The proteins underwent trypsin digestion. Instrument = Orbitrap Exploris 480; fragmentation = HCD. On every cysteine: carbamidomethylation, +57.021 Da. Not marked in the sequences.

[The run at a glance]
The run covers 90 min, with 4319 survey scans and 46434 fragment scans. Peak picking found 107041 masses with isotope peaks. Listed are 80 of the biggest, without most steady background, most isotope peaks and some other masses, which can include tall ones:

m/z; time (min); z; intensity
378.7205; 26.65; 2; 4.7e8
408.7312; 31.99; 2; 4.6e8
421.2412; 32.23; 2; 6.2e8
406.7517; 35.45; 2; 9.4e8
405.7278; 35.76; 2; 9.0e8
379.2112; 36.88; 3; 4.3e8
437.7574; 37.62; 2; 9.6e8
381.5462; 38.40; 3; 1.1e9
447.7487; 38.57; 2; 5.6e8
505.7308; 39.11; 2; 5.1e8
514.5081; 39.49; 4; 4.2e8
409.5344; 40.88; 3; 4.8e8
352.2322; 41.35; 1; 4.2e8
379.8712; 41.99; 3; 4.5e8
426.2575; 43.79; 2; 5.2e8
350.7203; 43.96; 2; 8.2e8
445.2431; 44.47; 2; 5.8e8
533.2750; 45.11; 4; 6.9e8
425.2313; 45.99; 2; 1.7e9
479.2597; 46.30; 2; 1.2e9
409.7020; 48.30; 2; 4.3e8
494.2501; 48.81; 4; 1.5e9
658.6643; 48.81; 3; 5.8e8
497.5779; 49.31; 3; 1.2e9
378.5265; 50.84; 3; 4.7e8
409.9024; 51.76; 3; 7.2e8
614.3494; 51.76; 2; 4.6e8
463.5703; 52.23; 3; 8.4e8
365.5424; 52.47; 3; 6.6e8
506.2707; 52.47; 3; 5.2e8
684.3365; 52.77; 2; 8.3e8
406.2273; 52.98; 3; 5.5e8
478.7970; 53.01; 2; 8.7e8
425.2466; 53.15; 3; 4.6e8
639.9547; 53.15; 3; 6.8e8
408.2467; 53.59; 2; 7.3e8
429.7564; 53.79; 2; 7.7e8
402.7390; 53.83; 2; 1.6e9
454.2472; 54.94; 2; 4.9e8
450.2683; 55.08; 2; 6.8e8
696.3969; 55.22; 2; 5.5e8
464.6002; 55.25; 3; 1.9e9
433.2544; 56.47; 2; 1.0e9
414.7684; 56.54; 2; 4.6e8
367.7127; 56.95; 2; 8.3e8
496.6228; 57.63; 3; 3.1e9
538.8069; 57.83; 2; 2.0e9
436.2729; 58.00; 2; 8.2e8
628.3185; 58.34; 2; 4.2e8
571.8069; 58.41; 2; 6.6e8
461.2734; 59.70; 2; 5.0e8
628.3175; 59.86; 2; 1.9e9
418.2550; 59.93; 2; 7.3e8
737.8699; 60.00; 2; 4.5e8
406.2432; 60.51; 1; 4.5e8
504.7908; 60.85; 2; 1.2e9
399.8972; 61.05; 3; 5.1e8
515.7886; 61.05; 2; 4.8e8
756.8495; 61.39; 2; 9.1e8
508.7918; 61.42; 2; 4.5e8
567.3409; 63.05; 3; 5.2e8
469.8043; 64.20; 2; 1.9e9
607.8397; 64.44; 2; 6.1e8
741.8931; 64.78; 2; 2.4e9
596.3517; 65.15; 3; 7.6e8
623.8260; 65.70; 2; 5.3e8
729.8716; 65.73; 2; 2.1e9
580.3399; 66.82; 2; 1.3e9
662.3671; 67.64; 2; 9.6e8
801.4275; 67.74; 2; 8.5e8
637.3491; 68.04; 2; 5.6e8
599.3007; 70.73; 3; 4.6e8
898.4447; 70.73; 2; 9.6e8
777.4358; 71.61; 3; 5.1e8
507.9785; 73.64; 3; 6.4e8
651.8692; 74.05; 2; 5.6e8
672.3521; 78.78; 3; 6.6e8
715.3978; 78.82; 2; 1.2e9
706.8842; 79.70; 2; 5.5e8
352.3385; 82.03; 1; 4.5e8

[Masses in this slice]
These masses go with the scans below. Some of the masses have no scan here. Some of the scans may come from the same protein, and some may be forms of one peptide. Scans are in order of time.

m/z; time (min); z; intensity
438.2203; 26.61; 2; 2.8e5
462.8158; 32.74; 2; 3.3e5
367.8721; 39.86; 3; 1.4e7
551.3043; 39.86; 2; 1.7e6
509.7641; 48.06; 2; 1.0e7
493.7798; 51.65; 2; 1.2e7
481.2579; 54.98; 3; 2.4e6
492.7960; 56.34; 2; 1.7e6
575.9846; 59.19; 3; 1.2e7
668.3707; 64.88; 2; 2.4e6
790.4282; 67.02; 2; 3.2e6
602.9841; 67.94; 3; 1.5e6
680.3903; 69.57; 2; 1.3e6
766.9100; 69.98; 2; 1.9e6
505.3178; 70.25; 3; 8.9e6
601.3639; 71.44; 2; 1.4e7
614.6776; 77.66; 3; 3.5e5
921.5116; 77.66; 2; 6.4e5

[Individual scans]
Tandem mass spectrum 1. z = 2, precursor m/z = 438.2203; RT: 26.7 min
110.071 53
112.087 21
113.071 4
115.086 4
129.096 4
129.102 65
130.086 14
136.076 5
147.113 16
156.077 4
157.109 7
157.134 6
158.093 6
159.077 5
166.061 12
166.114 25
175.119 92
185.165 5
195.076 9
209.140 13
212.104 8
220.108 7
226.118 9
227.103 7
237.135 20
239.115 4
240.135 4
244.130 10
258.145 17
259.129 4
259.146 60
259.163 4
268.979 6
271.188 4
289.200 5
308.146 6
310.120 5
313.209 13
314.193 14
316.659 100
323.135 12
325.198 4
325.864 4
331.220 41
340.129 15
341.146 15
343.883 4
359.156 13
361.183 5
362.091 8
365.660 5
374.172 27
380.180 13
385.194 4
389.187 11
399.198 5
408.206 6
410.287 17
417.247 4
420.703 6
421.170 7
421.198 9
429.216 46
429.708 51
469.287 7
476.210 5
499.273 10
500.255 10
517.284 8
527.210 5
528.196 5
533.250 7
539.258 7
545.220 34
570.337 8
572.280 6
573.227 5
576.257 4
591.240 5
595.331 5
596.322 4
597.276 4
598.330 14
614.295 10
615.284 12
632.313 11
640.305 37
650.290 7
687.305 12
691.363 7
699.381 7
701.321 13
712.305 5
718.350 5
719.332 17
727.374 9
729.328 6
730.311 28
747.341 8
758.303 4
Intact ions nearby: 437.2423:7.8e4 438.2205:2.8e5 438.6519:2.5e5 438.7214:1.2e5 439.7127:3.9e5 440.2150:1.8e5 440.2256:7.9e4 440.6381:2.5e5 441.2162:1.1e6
Peak identities: none made
Top hit: unassigned

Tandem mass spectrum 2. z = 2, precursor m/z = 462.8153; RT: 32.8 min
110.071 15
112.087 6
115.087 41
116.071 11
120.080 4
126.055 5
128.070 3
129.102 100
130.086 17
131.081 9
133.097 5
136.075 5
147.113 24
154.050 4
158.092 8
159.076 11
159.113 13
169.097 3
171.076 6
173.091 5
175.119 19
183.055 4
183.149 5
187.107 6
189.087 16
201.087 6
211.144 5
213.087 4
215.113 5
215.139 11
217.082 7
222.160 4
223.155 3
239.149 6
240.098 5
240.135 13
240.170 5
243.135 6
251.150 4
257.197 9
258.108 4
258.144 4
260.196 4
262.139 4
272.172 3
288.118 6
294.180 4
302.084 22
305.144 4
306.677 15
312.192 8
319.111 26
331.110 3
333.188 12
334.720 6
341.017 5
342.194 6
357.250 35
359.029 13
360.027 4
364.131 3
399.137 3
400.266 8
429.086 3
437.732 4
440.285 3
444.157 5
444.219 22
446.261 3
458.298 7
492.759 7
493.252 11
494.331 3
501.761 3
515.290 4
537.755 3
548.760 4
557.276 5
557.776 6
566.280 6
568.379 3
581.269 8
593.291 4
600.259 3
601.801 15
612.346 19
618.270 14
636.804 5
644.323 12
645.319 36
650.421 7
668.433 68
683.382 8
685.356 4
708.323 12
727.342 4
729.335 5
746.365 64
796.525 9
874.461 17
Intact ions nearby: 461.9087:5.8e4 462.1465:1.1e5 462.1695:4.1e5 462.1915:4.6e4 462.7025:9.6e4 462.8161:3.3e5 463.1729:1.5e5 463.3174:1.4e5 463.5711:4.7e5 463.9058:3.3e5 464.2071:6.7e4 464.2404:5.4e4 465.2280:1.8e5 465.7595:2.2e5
Peak identities: 129.102 y1-H2O, 130.086 y1-NH3, 147.113 y1, 240.170 b2-NH3, 257.197 b2, 260.196 y2, 334.720 y6²⁺, 357.250 y3, 440.285 y4-H2O, 458.298 y4, 568.379 b5, 650.421 y6-H2O, 668.433 y6, 796.525 y7
Top hit: KKPLTPLK, firm

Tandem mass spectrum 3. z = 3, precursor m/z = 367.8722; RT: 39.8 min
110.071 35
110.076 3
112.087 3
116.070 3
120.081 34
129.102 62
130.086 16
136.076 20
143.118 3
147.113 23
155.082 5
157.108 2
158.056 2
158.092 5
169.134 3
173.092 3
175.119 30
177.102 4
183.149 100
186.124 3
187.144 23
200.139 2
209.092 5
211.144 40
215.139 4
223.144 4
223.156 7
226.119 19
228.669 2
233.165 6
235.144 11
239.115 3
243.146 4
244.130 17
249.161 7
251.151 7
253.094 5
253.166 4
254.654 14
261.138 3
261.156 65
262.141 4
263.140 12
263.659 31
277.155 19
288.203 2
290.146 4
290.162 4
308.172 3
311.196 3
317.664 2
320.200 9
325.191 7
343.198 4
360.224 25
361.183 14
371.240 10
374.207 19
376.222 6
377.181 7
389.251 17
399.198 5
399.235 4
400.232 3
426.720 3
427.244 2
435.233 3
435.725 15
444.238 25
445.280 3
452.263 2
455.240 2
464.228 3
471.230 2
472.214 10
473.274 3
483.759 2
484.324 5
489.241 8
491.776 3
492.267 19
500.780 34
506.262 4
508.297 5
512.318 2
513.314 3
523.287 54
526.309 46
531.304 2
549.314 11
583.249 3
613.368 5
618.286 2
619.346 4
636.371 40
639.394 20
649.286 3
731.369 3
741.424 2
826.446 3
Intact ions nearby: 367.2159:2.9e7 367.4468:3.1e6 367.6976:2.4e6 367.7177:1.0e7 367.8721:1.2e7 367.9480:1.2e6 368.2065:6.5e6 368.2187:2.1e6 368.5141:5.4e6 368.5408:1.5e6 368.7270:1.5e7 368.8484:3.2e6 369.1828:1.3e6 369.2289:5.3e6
Peak identities: 112.087 immonium R-NH3, 157.108 y1-H2O, 158.092 y1-NH3, 175.119 y1, 186.124 b3²⁺, 187.144 a2, 215.139 b2, 290.146 y2, 361.183 y3, 371.240 b3, 435.233 y7-H2O²⁺, 435.725 y7-NH3²⁺, 444.238 y7²⁺, 455.240 b8-H2O²⁺, 471.230 y4-H2O, 472.214 y4-NH3, 484.324 b4, 489.241 y4, 491.776 y8-H2O²⁺, 492.267 y8-NH3²⁺, 500.780 y8²⁺, 613.368 b5, 618.286 y5, 731.369 y6, 741.424 b6
Top hit: TLRLEQADR, firm

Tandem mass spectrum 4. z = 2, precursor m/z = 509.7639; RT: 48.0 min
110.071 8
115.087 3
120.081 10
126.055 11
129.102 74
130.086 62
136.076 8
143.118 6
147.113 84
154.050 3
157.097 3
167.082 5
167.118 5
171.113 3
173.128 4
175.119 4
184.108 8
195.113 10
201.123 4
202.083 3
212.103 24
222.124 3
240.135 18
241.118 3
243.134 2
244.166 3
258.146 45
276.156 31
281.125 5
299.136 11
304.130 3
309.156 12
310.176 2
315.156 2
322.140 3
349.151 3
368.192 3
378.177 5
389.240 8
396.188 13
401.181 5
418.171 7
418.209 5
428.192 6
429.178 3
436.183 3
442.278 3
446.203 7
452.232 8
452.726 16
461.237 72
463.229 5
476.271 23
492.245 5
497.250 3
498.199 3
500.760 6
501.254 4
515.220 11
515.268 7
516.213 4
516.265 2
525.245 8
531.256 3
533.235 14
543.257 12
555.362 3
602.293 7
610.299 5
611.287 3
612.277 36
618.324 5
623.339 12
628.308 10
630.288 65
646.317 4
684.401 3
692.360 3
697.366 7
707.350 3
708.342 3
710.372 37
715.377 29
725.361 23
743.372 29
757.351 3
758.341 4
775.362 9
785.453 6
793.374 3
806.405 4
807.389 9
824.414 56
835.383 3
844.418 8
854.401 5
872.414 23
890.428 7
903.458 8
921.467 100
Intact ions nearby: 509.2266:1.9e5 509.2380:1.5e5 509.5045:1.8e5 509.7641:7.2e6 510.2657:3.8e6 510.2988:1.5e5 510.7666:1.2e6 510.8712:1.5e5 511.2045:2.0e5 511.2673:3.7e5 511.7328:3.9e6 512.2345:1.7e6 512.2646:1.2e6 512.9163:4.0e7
Peak identities: 120.081 immonium F, 129.102 y1-H2O, 130.086 y1-NH3, 147.113 y1, 167.118 a2, 173.128 internal-SI-CO, 184.108 internal-PN-CO, 195.113 b2, 201.123 internal-SI, 202.083 internal-NS, 212.103 internal-PN, 243.134 internal-IE, 258.146 y2-H2O, 276.156 y2, 281.125 internal-PNS-H2O, 299.136 internal-PNS, 304.130 internal-SFS-H2O, 309.156 b3, 322.140 internal-SFS, 349.151 internal-NSF, 368.192 a4, 378.177 b4-H2O, 389.240 y3, 396.188 b4, 436.183 internal-NSFS, 446.203 internal-PNSF, 452.232 y8-H2O²⁺, 452.726 y8-NH3²⁺, 461.237 y8²⁺, 476.271 y4, 500.760 precursor-H2O²⁺, 501.254 precursor-NH3²⁺, 525.245 b5-H2O, 533.235 internal-PNSFS, 543.257 b5, 602.293 a6, 612.277 b6-H2O, 623.339 y5, 630.288 b6, 646.317 internal-PNSFSI, 692.360 y6-H2O, 710.372 y6, 715.377 a7, 725.361 b7-H2O, 743.372 b7, 806.405 y7-H2O, 807.389 y7-NH3, 824.414 y7, 844.418 a8, 854.401 b8-H2O, 872.414 b8, 903.458 y8-H2O, 921.467 y8
Top hit: PPNSFSIEK, firm

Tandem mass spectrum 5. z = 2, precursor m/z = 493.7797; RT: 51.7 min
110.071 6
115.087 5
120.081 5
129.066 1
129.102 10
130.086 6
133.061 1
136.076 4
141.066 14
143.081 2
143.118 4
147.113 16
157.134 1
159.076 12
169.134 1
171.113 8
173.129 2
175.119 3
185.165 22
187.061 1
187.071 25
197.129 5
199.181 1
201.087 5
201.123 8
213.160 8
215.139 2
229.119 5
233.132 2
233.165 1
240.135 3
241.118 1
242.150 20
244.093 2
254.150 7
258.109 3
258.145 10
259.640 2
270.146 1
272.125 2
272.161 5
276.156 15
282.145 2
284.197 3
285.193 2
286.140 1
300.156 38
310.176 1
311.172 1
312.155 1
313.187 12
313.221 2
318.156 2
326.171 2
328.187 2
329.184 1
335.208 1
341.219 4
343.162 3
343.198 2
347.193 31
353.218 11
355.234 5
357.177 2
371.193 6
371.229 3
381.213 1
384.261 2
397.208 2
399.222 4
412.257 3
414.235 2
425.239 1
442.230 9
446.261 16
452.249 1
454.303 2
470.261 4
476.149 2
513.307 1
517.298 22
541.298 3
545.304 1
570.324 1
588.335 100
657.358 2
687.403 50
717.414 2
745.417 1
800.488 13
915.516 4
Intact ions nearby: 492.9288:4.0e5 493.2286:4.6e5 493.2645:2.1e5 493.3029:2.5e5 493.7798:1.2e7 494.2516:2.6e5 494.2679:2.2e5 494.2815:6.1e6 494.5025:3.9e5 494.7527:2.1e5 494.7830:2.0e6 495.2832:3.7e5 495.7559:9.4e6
Peak identities: 115.087 internal-AA-CO, 129.102 y1-H2O, 130.086 y1-NH3, 143.081 internal-AA, 143.118 internal-VA-CO, 147.113 y1, 159.076 a2, 171.113 internal-VA, 185.165 internal-LV-CO, 187.071 b2, 201.087 internal-AE, 201.123 internal-DL-CO, 213.160 internal-LV, 229.119 internal-DL, 242.150 internal-VAA, 258.145 y2-H2O, 272.161 a3, 276.156 y2, 282.145 b3-H2O, 284.197 internal-LVA, 300.156 b3, 313.187 internal-AAVA, 328.187 internal-DLV, 329.184 y3-H2O, 341.219 internal-VAAV, 347.193 y3, 355.234 internal-LVAA, 371.193 internal-AVAE, 371.229 a4, 381.213 b4-H2O, 399.222 b4, 446.261 y4, 452.249 b5-H2O, 470.261 b5, 513.307 a6, 517.298 y5, 541.298 b6, 570.324 y6-H2O, 588.335 y6, 687.403 y7, 800.488 y8, 915.516 y9
Top hit: ADLVAAVAEK, firm

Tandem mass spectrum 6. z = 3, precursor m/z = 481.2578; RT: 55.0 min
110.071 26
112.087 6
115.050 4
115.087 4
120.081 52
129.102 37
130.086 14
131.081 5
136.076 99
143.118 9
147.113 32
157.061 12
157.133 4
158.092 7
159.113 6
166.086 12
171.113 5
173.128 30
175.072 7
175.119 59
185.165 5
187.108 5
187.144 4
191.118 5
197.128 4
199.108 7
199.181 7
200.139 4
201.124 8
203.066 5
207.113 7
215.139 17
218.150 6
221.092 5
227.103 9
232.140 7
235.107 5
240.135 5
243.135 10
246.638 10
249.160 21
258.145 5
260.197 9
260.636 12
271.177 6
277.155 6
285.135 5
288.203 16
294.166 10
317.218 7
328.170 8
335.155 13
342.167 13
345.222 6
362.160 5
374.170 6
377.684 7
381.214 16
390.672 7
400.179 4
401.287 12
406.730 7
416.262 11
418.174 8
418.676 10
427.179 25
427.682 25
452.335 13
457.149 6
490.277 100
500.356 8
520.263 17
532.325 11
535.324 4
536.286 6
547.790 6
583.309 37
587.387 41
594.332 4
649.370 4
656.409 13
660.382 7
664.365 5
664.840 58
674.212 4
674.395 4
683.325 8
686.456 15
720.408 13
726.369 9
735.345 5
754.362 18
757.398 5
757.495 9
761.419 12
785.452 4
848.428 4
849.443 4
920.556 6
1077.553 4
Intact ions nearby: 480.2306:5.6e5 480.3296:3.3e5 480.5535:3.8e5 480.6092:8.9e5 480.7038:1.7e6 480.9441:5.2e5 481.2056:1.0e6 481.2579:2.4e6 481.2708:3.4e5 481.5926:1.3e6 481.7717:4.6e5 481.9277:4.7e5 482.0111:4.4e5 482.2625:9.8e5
Peak identities: 112.087 immonium R-NH3, 120.081 immonium F, 136.076 immonium Y, 158.092 y1-NH3, 175.119 y1, 249.160 a2, 271.177 y2-NH3, 277.155 b2, 288.203 y2, 490.277 y7²⁺, 532.325 y4, 547.790 y8²⁺, 583.309 y9²⁺, 660.382 y5, 664.840 y10²⁺, 1077.553 y8-NH3
Top hit: IYADYRQPFLR, firm
Probable second peptide in the scan: RHPEYAVSVLLR/3 at m/z 480.61, with 294.166 b2, 401.287 y3, 500.356 y4, 520.263 b4, 587.387 y5, 683.325 b5, 686.456 y6, 754.362 b6, 757.495 y7, 920.556 y8

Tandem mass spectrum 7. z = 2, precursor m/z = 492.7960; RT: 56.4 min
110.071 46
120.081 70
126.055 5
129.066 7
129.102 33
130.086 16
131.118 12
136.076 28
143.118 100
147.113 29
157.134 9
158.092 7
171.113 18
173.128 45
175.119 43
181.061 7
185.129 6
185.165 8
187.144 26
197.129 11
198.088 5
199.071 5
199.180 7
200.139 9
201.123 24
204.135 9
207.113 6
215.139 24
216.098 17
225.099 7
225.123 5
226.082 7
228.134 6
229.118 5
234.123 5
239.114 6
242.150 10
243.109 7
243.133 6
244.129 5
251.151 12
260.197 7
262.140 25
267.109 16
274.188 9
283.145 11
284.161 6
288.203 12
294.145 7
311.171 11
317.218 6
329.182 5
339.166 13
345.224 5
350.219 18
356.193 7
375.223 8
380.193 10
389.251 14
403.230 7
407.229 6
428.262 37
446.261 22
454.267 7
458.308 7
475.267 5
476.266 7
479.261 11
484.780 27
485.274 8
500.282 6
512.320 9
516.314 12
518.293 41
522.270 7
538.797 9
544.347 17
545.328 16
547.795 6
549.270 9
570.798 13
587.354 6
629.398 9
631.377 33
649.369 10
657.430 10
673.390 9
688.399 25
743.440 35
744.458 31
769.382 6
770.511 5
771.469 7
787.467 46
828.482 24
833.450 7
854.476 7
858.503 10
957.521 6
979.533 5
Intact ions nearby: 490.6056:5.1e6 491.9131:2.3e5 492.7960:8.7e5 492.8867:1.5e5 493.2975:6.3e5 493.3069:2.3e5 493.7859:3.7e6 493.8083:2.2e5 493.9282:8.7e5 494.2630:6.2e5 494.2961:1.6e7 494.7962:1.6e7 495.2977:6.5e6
Peak identities: 158.092 y1-NH3, 175.119 y1, 225.123 b2-NH3, 242.150 b2, 274.188 y2, 339.166 b3-NH3, 356.193 b3, 403.230 y3, 516.314 y4, 629.398 y5, 743.440 y6, 854.476 y7-NH3
Top hit: LQNILEVR, good
Probable second peptide in the scan: GIVLHEPSVVAIDK/3 at m/z 492.95, with 147.113 y1, 171.113 b2, 262.140 y2, 375.223 y3, 446.261 y4, 545.328 y5, 649.369 b6, 828.482 y8, 833.450 b8, 957.521 y9

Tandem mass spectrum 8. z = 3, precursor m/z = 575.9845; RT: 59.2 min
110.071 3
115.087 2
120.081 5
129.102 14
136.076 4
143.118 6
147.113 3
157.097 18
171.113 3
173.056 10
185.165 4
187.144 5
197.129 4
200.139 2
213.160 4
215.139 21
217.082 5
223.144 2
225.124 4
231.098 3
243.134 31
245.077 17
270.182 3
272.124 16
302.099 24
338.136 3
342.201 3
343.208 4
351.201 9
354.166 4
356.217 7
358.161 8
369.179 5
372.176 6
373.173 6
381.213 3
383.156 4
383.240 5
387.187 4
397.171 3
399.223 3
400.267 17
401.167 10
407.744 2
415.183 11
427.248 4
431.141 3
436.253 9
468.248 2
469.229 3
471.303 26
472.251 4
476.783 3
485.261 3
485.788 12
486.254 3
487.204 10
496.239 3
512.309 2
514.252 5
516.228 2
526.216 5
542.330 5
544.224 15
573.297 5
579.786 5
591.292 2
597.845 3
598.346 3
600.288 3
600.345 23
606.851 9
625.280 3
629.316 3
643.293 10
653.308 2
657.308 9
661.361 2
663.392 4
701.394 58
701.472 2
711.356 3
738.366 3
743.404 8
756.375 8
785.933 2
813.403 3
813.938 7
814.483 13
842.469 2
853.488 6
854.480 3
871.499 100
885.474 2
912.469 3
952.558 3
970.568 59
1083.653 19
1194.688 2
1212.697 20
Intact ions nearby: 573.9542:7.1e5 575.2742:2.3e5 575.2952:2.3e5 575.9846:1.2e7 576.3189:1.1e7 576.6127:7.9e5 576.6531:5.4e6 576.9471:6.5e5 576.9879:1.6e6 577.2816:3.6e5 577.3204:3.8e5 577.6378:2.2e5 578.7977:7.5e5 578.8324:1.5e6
Peak identities: 129.102 a2, 143.118 internal-GL-CO, 147.113 y1, 157.097 b2, 171.113 internal-GL, 173.056 internal-GD, 185.165 internal-IV-CO, 187.144 internal-LT-CO, 197.129 internal-LT-H2O, 213.160 internal-IV, 215.139 internal-LT, 217.082 internal-DE-CO, 225.124 internal-EI-H2O, 231.098 internal-TE, 243.134 internal-EI, 245.077 internal-DE, 270.182 internal-IVG, 272.124 b3, 302.099 internal-GDE, 342.201 internal-EIV, 351.201 y6²⁺, 354.166 internal-EIE-H2O, 356.217 internal-IEI, 358.161 internal-DEI, 372.176 internal-EIE, 373.173 a4, 383.156 b4-H2O, 383.240 y3-NH3, 399.223 internal-EIVG, 400.267 y3, 401.167 b4, 407.744 y7²⁺, 415.183 internal-GDEI, 427.248 y8-H2O²⁺, 436.253 y8²⁺, 471.303 y4, 476.783 y9-H2O²⁺, 485.261 internal-EIEI, 485.788 y9²⁺, 486.254 a5, 487.204 internal-DEIE, 496.239 b5-H2O, 514.252 b5, 542.330 y10²⁺, 597.845 y11-H2O²⁺, 598.346 y11-H2O²⁺+i, 600.345 y5, 606.851 y11²⁺, 625.280 b6-H2O, 643.293 b6, 663.392 y12²⁺, 701.394 y6, 738.366 b7-H2O, 756.375 b7, 813.938 y15²⁺, 814.483 y7, 853.488 y8-H2O, 854.480 y8-NH3, 871.499 y8, 912.469 b9, 952.558 y9-H2O, 970.568 y9, 1083.653 y10, 1194.688 y11-H2O, 1212.697 y11
Top hit: VGDEIEIVGLTEAPRK, firm

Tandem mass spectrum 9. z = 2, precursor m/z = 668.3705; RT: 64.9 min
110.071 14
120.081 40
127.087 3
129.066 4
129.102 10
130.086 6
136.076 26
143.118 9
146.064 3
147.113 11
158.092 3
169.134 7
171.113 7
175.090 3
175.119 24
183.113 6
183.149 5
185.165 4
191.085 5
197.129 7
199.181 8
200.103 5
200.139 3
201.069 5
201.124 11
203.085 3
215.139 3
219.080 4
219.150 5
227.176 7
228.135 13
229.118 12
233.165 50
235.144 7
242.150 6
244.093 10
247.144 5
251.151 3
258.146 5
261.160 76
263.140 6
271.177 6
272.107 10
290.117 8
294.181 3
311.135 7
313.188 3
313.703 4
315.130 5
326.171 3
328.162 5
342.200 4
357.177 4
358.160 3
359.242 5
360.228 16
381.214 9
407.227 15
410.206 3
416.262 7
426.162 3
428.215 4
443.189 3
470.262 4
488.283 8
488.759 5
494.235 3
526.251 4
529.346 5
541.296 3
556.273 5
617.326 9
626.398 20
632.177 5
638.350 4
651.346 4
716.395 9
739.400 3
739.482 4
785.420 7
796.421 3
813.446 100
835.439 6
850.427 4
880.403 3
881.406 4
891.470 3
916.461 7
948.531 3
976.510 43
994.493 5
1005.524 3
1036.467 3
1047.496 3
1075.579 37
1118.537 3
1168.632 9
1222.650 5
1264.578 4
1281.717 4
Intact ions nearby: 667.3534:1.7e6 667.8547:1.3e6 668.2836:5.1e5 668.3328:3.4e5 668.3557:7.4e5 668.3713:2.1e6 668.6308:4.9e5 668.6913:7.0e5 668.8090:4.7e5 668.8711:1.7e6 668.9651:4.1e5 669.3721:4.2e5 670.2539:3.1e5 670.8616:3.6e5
Peak identities: 120.081 immonium F, 136.076 immonium Y, 158.092 y1-NH3, 169.134 internal-PV-CO, 175.119 y1, 197.129 internal-PV, 201.124 internal-VE-CO, 219.150 internal-FV-CO, 229.118 internal-VE, 233.165 a2, 235.144 internal-VY-CO, 247.144 internal-FV, 261.160 b2, 263.140 internal-VY, 271.177 y2-NH3, 326.171 internal-PVE, 358.160 internal-VEE, 359.242 y3, 360.228 b3, 407.227 y7²⁺, 410.206 internal-FVY, 488.283 y4, 488.759 y8²⁺, 526.251 internal-PVEEA, 617.326 y5, 716.395 y6, 796.421 y7-NH3, 813.446 y7, 976.510 y8, 1075.579 y9, 1222.650 y10
Top hit: IFVYPVEEAIR, firm
Probable second peptide in the scan: MSAMMFSYLQK/2 at m/z 668.81, with 147.113 y1, 219.080 b2, 290.117 b3, 638.350 y5, 785.420 y6, 916.461 y7, 1047.496 y8, 1118.537 y9

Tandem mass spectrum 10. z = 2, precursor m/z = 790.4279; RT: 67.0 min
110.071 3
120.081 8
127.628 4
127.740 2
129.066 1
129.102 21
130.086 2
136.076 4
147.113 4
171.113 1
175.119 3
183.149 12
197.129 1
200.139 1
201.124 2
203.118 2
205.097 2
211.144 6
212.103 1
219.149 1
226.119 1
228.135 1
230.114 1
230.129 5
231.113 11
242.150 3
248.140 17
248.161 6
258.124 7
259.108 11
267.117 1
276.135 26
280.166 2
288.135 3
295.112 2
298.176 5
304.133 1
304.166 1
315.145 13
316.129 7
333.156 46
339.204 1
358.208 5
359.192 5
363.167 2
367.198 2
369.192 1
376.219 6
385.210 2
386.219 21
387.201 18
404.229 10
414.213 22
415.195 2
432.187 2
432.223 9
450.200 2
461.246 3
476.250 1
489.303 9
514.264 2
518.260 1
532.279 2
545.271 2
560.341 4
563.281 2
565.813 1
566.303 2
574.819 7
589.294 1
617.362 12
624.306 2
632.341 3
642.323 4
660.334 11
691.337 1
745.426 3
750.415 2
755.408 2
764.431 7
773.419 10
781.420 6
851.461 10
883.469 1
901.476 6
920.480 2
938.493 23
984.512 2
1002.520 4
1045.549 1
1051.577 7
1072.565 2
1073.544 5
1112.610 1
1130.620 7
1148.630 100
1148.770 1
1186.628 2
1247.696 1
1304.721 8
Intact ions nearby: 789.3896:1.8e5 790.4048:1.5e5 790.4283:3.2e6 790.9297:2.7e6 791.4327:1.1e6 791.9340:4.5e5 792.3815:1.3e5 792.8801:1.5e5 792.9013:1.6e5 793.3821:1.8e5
Peak identities: 120.081 immonium F, 129.066 internal-GA, 129.102 y1-H2O, 130.086 y1-NH3, 147.113 y1, 183.149 internal-PL-CO, 197.129 internal-VP, 201.124 internal-LS, 205.097 internal-FG, 211.144 internal-PL, 212.103 internal-QT-H2O, 230.114 internal-QT, 242.150 internal-IQ, 248.140 a2, 248.161 y2, 258.124 b2-H2O, 259.108 b2-NH3, 276.135 b2, 280.166 internal-PLS-H2O, 298.176 internal-PLS, 304.166 internal-FGV, 315.145 b3-H2O, 316.129 b3-NH3, 333.156 b3, 358.208 y3-H2O, 359.192 y3-NH3, 363.167 internal-SFGA, 376.219 y3, 385.210 internal-PLSS, 404.229 a4, 414.213 b4-H2O, 415.195 b4-NH3, 432.223 b4, 489.303 y4, 532.279 internal-PLSSF, 560.341 y5, 565.813 y11-H2O²⁺, 566.303 y11-NH3²⁺, 574.819 y11²⁺, 589.294 internal-PLSSFG, 617.362 y6, 764.431 y7, 781.420 precursor-H2O²⁺, 851.461 y8, 920.480 y9-H2O, 938.493 y9, 1051.577 y10, 1073.544 b11-H2O, 1130.620 y11-H2O, 1148.630 y11, 1186.628 b12-H2O, 1247.696 y12, 1304.721 y13
Top hit: QFGVPLSSFGAIQTK, firm

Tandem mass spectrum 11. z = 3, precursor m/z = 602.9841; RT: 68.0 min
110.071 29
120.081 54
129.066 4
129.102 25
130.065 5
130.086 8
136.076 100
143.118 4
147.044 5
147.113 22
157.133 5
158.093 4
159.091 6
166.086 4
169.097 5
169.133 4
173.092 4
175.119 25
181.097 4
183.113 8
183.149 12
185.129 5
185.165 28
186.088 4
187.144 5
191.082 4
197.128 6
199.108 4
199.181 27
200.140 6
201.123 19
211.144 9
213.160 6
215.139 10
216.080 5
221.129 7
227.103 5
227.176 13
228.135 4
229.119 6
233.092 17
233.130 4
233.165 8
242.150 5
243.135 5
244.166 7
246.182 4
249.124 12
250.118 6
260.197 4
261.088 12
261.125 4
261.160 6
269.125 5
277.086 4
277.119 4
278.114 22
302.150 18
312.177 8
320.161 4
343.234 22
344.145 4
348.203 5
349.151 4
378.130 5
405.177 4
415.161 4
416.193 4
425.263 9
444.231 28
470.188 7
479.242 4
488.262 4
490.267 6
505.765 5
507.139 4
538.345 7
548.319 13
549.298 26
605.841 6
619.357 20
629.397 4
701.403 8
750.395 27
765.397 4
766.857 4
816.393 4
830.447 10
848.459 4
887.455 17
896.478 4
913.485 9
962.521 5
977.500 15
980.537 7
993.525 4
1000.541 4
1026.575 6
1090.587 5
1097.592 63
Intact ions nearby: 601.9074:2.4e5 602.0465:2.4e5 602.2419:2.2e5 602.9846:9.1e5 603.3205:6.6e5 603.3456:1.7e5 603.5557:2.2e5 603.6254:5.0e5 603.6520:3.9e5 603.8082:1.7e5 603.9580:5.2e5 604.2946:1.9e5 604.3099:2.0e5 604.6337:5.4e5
Peak identities: 110.071 immonium H, 120.081 immonium F, 136.076 immonium Y, 158.093 y1-NH3, 169.097 internal-AP, 173.092 internal-AT, 175.119 y1, 183.149 internal-IP-CO, 186.088 internal-NA, 211.144 internal-IP, 221.129 internal-TF-CO, 233.130 internal-PY-CO, 233.165 internal-FI-CO, 249.124 internal-TF, 250.118 a2, 261.088 b2-NH3, 261.125 internal-PY, 261.160 internal-FI, 278.114 b2, 302.150 internal-ATF-H2O, 320.161 internal-ATF, 348.203 internal-PLH, 349.151 b3, 444.231 y7²⁺, 479.242 internal-PLHM, 548.319 y4, 549.298 y9²⁺, 605.841 y10²⁺, 619.357 y5, 750.395 y6, 887.455 y7, 1000.541 y8, 1097.592 y9
Top hit: YNATFIPLHMAPYLR, firm

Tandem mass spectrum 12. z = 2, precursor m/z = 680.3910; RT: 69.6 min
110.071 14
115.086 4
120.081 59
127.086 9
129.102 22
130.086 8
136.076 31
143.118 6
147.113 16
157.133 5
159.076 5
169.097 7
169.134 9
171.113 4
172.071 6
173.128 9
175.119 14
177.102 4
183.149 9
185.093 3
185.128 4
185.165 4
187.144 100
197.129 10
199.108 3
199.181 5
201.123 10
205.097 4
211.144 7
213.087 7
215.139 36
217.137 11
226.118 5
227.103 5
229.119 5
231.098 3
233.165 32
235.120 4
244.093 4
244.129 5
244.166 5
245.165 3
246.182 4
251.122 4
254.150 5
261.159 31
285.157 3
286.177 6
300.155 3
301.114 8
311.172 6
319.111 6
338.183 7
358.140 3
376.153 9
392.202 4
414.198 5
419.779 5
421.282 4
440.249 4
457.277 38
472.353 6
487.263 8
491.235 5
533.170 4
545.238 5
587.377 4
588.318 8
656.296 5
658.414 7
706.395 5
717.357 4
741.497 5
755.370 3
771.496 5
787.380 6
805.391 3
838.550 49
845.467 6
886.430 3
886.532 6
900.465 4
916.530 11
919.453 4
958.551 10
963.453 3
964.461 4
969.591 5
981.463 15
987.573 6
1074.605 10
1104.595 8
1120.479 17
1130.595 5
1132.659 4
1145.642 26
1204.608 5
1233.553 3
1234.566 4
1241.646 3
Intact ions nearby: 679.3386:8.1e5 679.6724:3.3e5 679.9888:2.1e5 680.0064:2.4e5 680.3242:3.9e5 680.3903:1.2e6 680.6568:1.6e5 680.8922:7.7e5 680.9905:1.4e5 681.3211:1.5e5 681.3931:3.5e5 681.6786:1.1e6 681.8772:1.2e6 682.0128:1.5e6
Peak identities: 129.102 y1-H2O, 130.086 y1-NH3, 147.113 y1, 187.144 a2, 197.129 b2-H2O, 215.139 b2, 246.182 y2, 286.177 b3, 300.155 internal-DLA, 472.353 y4, 587.377 y5, 658.414 y6, 771.496 y7, 886.532 y8, 987.573 y9, 1074.605 y10, 1145.642 y11
Top hit: TIASTDLADLLVK, firm

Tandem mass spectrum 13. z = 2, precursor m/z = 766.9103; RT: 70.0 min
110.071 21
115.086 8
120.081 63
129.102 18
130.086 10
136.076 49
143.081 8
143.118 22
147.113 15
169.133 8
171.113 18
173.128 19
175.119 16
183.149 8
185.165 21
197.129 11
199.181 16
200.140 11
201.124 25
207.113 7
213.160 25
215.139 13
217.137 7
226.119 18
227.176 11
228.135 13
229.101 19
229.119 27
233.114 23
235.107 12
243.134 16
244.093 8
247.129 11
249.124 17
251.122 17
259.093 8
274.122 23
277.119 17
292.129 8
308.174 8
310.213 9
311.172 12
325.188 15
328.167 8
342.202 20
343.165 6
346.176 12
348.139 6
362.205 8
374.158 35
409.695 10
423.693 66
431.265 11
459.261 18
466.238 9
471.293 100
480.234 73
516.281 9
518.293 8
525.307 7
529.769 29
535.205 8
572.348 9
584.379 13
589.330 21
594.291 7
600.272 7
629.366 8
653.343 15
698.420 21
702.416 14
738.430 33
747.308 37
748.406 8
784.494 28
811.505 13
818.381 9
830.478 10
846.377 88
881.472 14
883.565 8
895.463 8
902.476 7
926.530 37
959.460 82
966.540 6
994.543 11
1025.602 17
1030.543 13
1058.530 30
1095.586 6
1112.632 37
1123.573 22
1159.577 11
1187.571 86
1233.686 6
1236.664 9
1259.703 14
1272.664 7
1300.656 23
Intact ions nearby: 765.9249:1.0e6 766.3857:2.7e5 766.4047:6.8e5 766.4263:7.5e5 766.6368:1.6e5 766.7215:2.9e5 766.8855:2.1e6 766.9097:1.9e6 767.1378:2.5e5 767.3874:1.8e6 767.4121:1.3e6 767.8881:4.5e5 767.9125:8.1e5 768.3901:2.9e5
Peak identities: 115.086 a2, 120.081 immonium F, 129.102 y1-H2O, 130.086 y1-NH3, 143.081 b2, 147.113 y1, 274.122 b3, 325.188 internal-NLP, 343.165 internal-DIN, 471.293 y4, 584.379 y5, 698.420 y6, 811.505 y7, 926.530 y8, 1025.602 y9, 1112.632 y10, 1159.577 b11, 1259.703 y11
Top hit: AAMFSVDINLPQVK, firm

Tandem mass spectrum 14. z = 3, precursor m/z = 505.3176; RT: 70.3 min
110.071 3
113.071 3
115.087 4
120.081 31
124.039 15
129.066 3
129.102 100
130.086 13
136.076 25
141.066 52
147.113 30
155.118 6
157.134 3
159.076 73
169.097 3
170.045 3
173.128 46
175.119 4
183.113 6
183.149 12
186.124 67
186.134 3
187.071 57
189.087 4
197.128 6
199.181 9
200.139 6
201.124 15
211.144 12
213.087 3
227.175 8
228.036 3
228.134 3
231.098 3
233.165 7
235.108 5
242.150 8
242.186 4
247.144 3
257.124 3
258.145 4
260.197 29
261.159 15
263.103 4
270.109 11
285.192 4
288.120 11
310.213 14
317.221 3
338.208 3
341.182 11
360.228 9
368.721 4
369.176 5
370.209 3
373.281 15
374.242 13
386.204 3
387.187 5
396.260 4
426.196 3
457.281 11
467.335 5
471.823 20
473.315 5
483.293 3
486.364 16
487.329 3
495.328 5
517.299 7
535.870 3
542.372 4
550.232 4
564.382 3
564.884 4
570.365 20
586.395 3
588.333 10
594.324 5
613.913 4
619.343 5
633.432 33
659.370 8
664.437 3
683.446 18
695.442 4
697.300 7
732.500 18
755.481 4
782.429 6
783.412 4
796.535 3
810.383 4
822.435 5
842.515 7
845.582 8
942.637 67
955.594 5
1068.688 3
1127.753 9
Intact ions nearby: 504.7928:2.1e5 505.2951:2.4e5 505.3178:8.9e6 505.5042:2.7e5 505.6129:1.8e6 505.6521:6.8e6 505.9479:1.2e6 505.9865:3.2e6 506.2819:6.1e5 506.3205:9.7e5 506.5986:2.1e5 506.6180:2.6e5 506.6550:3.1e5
Peak identities: 120.081 immonium F, 129.102 y1-H2O, 130.086 y1-NH3, 147.113 y1, 159.076 a2, 173.128 internal-TV-CO, 183.113 internal-TV-H2O, 183.149 internal-PL-CO, 186.124 internal-GK, 187.071 b2, 199.181 internal-LI-CO, 201.124 internal-TV, 211.144 internal-PL, 213.087 internal-ET-H2O, 227.175 internal-LI, 231.098 internal-ET, 233.165 internal-FL-CO, 242.186 y2-H2O, 247.144 internal-VF, 258.145 internal-TVG, 260.197 y2, 261.159 internal-FL, 270.109 b3-H2O, 285.192 internal-VGK, 288.120 b3, 310.213 internal-PLV, 317.221 y5²⁺, 360.228 internal-LVF, 369.176 b4-H2O, 373.281 y3, 374.242 internal-FLI, 387.187 b4, 396.260 internal-GKPL, 426.196 b5-H2O, 457.281 internal-PLVF, 471.823 y8²⁺, 473.315 internal-LVFL, 486.364 y4, 487.329 internal-FLIL, 535.870 y9²⁺, 564.382 y10²⁺, 564.884 y10²⁺+i, 570.365 internal-PLVFL, 613.913 y11²⁺, 633.432 y5, 664.437 y12²⁺, 683.446 internal-PLVFLI, 732.500 y6, 845.582 y7, 942.637 y8, 1127.753 y10
Top hit: GETVGKPLVFLILK, firm

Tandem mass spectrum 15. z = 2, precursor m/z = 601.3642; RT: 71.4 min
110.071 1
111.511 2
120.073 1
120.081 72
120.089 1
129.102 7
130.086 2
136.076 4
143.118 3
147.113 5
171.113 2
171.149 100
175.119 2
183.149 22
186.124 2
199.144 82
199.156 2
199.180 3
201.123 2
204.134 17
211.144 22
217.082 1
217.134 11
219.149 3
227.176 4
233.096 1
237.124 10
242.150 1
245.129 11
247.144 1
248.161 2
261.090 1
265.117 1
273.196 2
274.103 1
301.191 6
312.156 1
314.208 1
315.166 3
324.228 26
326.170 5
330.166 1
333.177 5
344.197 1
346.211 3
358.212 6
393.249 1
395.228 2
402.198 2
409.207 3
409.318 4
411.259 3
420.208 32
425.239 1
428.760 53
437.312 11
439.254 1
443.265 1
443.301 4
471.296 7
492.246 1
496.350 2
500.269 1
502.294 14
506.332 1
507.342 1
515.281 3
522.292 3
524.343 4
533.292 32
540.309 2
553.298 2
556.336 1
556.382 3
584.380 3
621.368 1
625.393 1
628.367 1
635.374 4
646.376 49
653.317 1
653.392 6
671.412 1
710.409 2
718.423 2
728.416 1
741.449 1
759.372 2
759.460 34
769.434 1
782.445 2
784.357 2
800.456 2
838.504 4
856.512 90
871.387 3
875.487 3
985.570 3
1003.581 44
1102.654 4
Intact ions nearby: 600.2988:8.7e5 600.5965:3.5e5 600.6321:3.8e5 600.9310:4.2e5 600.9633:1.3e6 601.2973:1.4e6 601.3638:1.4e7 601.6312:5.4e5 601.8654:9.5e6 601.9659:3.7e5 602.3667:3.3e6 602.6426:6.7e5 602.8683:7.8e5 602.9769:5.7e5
Peak identities: 120.081 immonium F, 129.102 y1-H2O, 130.086 y1-NH3, 147.113 y1, 171.149 a2, 183.149 internal-PL-CO, 186.124 y2-H2O, 199.144 b2, 199.180 internal-LL-CO, 201.123 internal-LS, 204.134 y2, 211.144 internal-PL, 217.082 internal-SE, 217.134 internal-FP-CO, 219.149 internal-VF-CO, 227.176 internal-LL, 245.129 internal-FP, 247.144 internal-VF, 274.103 internal-SEG, 312.156 internal-LSE-H2O, 314.208 internal-LLS, 315.166 y3-H2O, 324.228 internal-PLL, 330.166 internal-LSE, 333.177 y3, 344.197 internal-VFP, 346.211 b3, 358.212 internal-FPL, 402.198 y4-H2O, 420.208 y4, 428.760 y8²⁺, 437.312 internal-PLLL, 443.265 b4, 471.296 internal-FPLL, 502.294 y9²⁺, 515.281 y5-H2O, 524.343 internal-PLLLS, 533.292 y5, 628.367 y6-H2O, 646.376 y6, 741.449 y7-H2O, 759.460 y7, 838.504 y8-H2O, 856.512 y8, 985.570 y9-H2O, 1003.581 y9, 1102.654 y10
Top hit: VVFPLLLSEGK, firm

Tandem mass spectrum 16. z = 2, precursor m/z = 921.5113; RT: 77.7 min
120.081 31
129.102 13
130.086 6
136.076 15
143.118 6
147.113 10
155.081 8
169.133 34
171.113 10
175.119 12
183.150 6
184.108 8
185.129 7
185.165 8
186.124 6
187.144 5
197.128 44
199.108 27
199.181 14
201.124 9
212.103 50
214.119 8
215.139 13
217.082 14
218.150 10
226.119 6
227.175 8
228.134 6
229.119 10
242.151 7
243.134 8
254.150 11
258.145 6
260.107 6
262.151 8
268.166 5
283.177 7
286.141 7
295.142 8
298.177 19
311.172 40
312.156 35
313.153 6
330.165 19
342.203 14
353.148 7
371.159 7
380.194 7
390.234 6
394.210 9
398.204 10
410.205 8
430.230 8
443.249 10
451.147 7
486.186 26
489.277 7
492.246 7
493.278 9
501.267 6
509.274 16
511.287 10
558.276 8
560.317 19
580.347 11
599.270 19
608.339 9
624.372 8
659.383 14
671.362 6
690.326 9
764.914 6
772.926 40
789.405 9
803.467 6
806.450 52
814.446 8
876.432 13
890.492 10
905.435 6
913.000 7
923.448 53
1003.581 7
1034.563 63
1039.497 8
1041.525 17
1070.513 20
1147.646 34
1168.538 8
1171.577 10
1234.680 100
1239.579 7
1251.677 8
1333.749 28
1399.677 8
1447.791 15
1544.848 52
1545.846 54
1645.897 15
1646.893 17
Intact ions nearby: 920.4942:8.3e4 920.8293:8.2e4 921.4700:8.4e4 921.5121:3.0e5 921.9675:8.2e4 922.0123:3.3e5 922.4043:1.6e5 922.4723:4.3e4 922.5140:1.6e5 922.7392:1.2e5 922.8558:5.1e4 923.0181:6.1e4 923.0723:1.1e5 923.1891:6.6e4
Peak identities: 120.081 immonium F, 143.118 internal-VA-CO, 169.133 a2, 171.113 internal-VA, 175.119 y1, 184.108 internal-PN-CO, 186.124 internal-NV-CO, 197.128 b2, 199.108 internal-PT, 199.181 internal-LI-CO, 201.124 internal-SL, 212.103 internal-PN, 214.119 internal-NV, 227.175 internal-LI, 228.134 internal-NL, 229.119 internal-ID, 262.151 y2, 295.142 internal-TPN-H2O, 298.177 b3, 311.172 internal-PNV, 313.153 internal-TPN, 342.203 internal-LID, 398.204 internal-PNVS, 410.205 internal-PTPN, 489.277 y4, 492.246 b5-NH3, 509.274 b5, 511.287 internal-PNVSL, 560.317 y5, 580.347 a6, 608.339 b6, 624.372 internal-PNVSLI, 659.383 y6, 772.926 y14²⁺, 806.450 y7, 814.446 y15-H2O²⁺, 913.000 precursor-NH3²⁺, 1034.563 y9, 1147.646 y10, 1234.680 y11, 1333.749 y12, 1447.791 y13, 1544.848 y14, 1545.846 y14+i, 1645.897 y15, 1646.893 y15+i
Top hit: VPTPNVSLIDFVANLSR, firm

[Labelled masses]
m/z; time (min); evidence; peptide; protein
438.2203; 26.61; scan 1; unknown; -
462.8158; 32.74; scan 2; KKPLTPLK; -
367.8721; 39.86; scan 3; TLRLEQADR; -
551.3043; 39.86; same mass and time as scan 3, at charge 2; TLRLEQADR; -
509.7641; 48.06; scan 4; PPNSFSIEK; Chromosome segregation protein ParM (A0A857DGK6)
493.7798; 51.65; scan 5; ADLVAAVAEK; -
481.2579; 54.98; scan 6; IYADYRQPFLR; -
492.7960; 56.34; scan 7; LQNILEVR; -
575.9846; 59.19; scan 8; VGDEIEIVGLTEAPRK; -
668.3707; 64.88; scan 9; IFVYPVEEAIR; -
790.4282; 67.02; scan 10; QFGVPLSSFGAIQTK; -
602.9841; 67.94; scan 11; YNATFIPLHMAPYLR; -
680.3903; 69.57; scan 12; TIASTDLADLLVK; -
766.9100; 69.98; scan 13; AAMFSVDINLPQVK; -
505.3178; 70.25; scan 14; GETVGKPLVFLILK; -
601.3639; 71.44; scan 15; VVFPLLLSEGK; -
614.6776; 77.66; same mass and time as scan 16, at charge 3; VPTPNVSLIDFVANLSR; -
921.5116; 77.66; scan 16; VPTPNVSLIDFVANLSR; -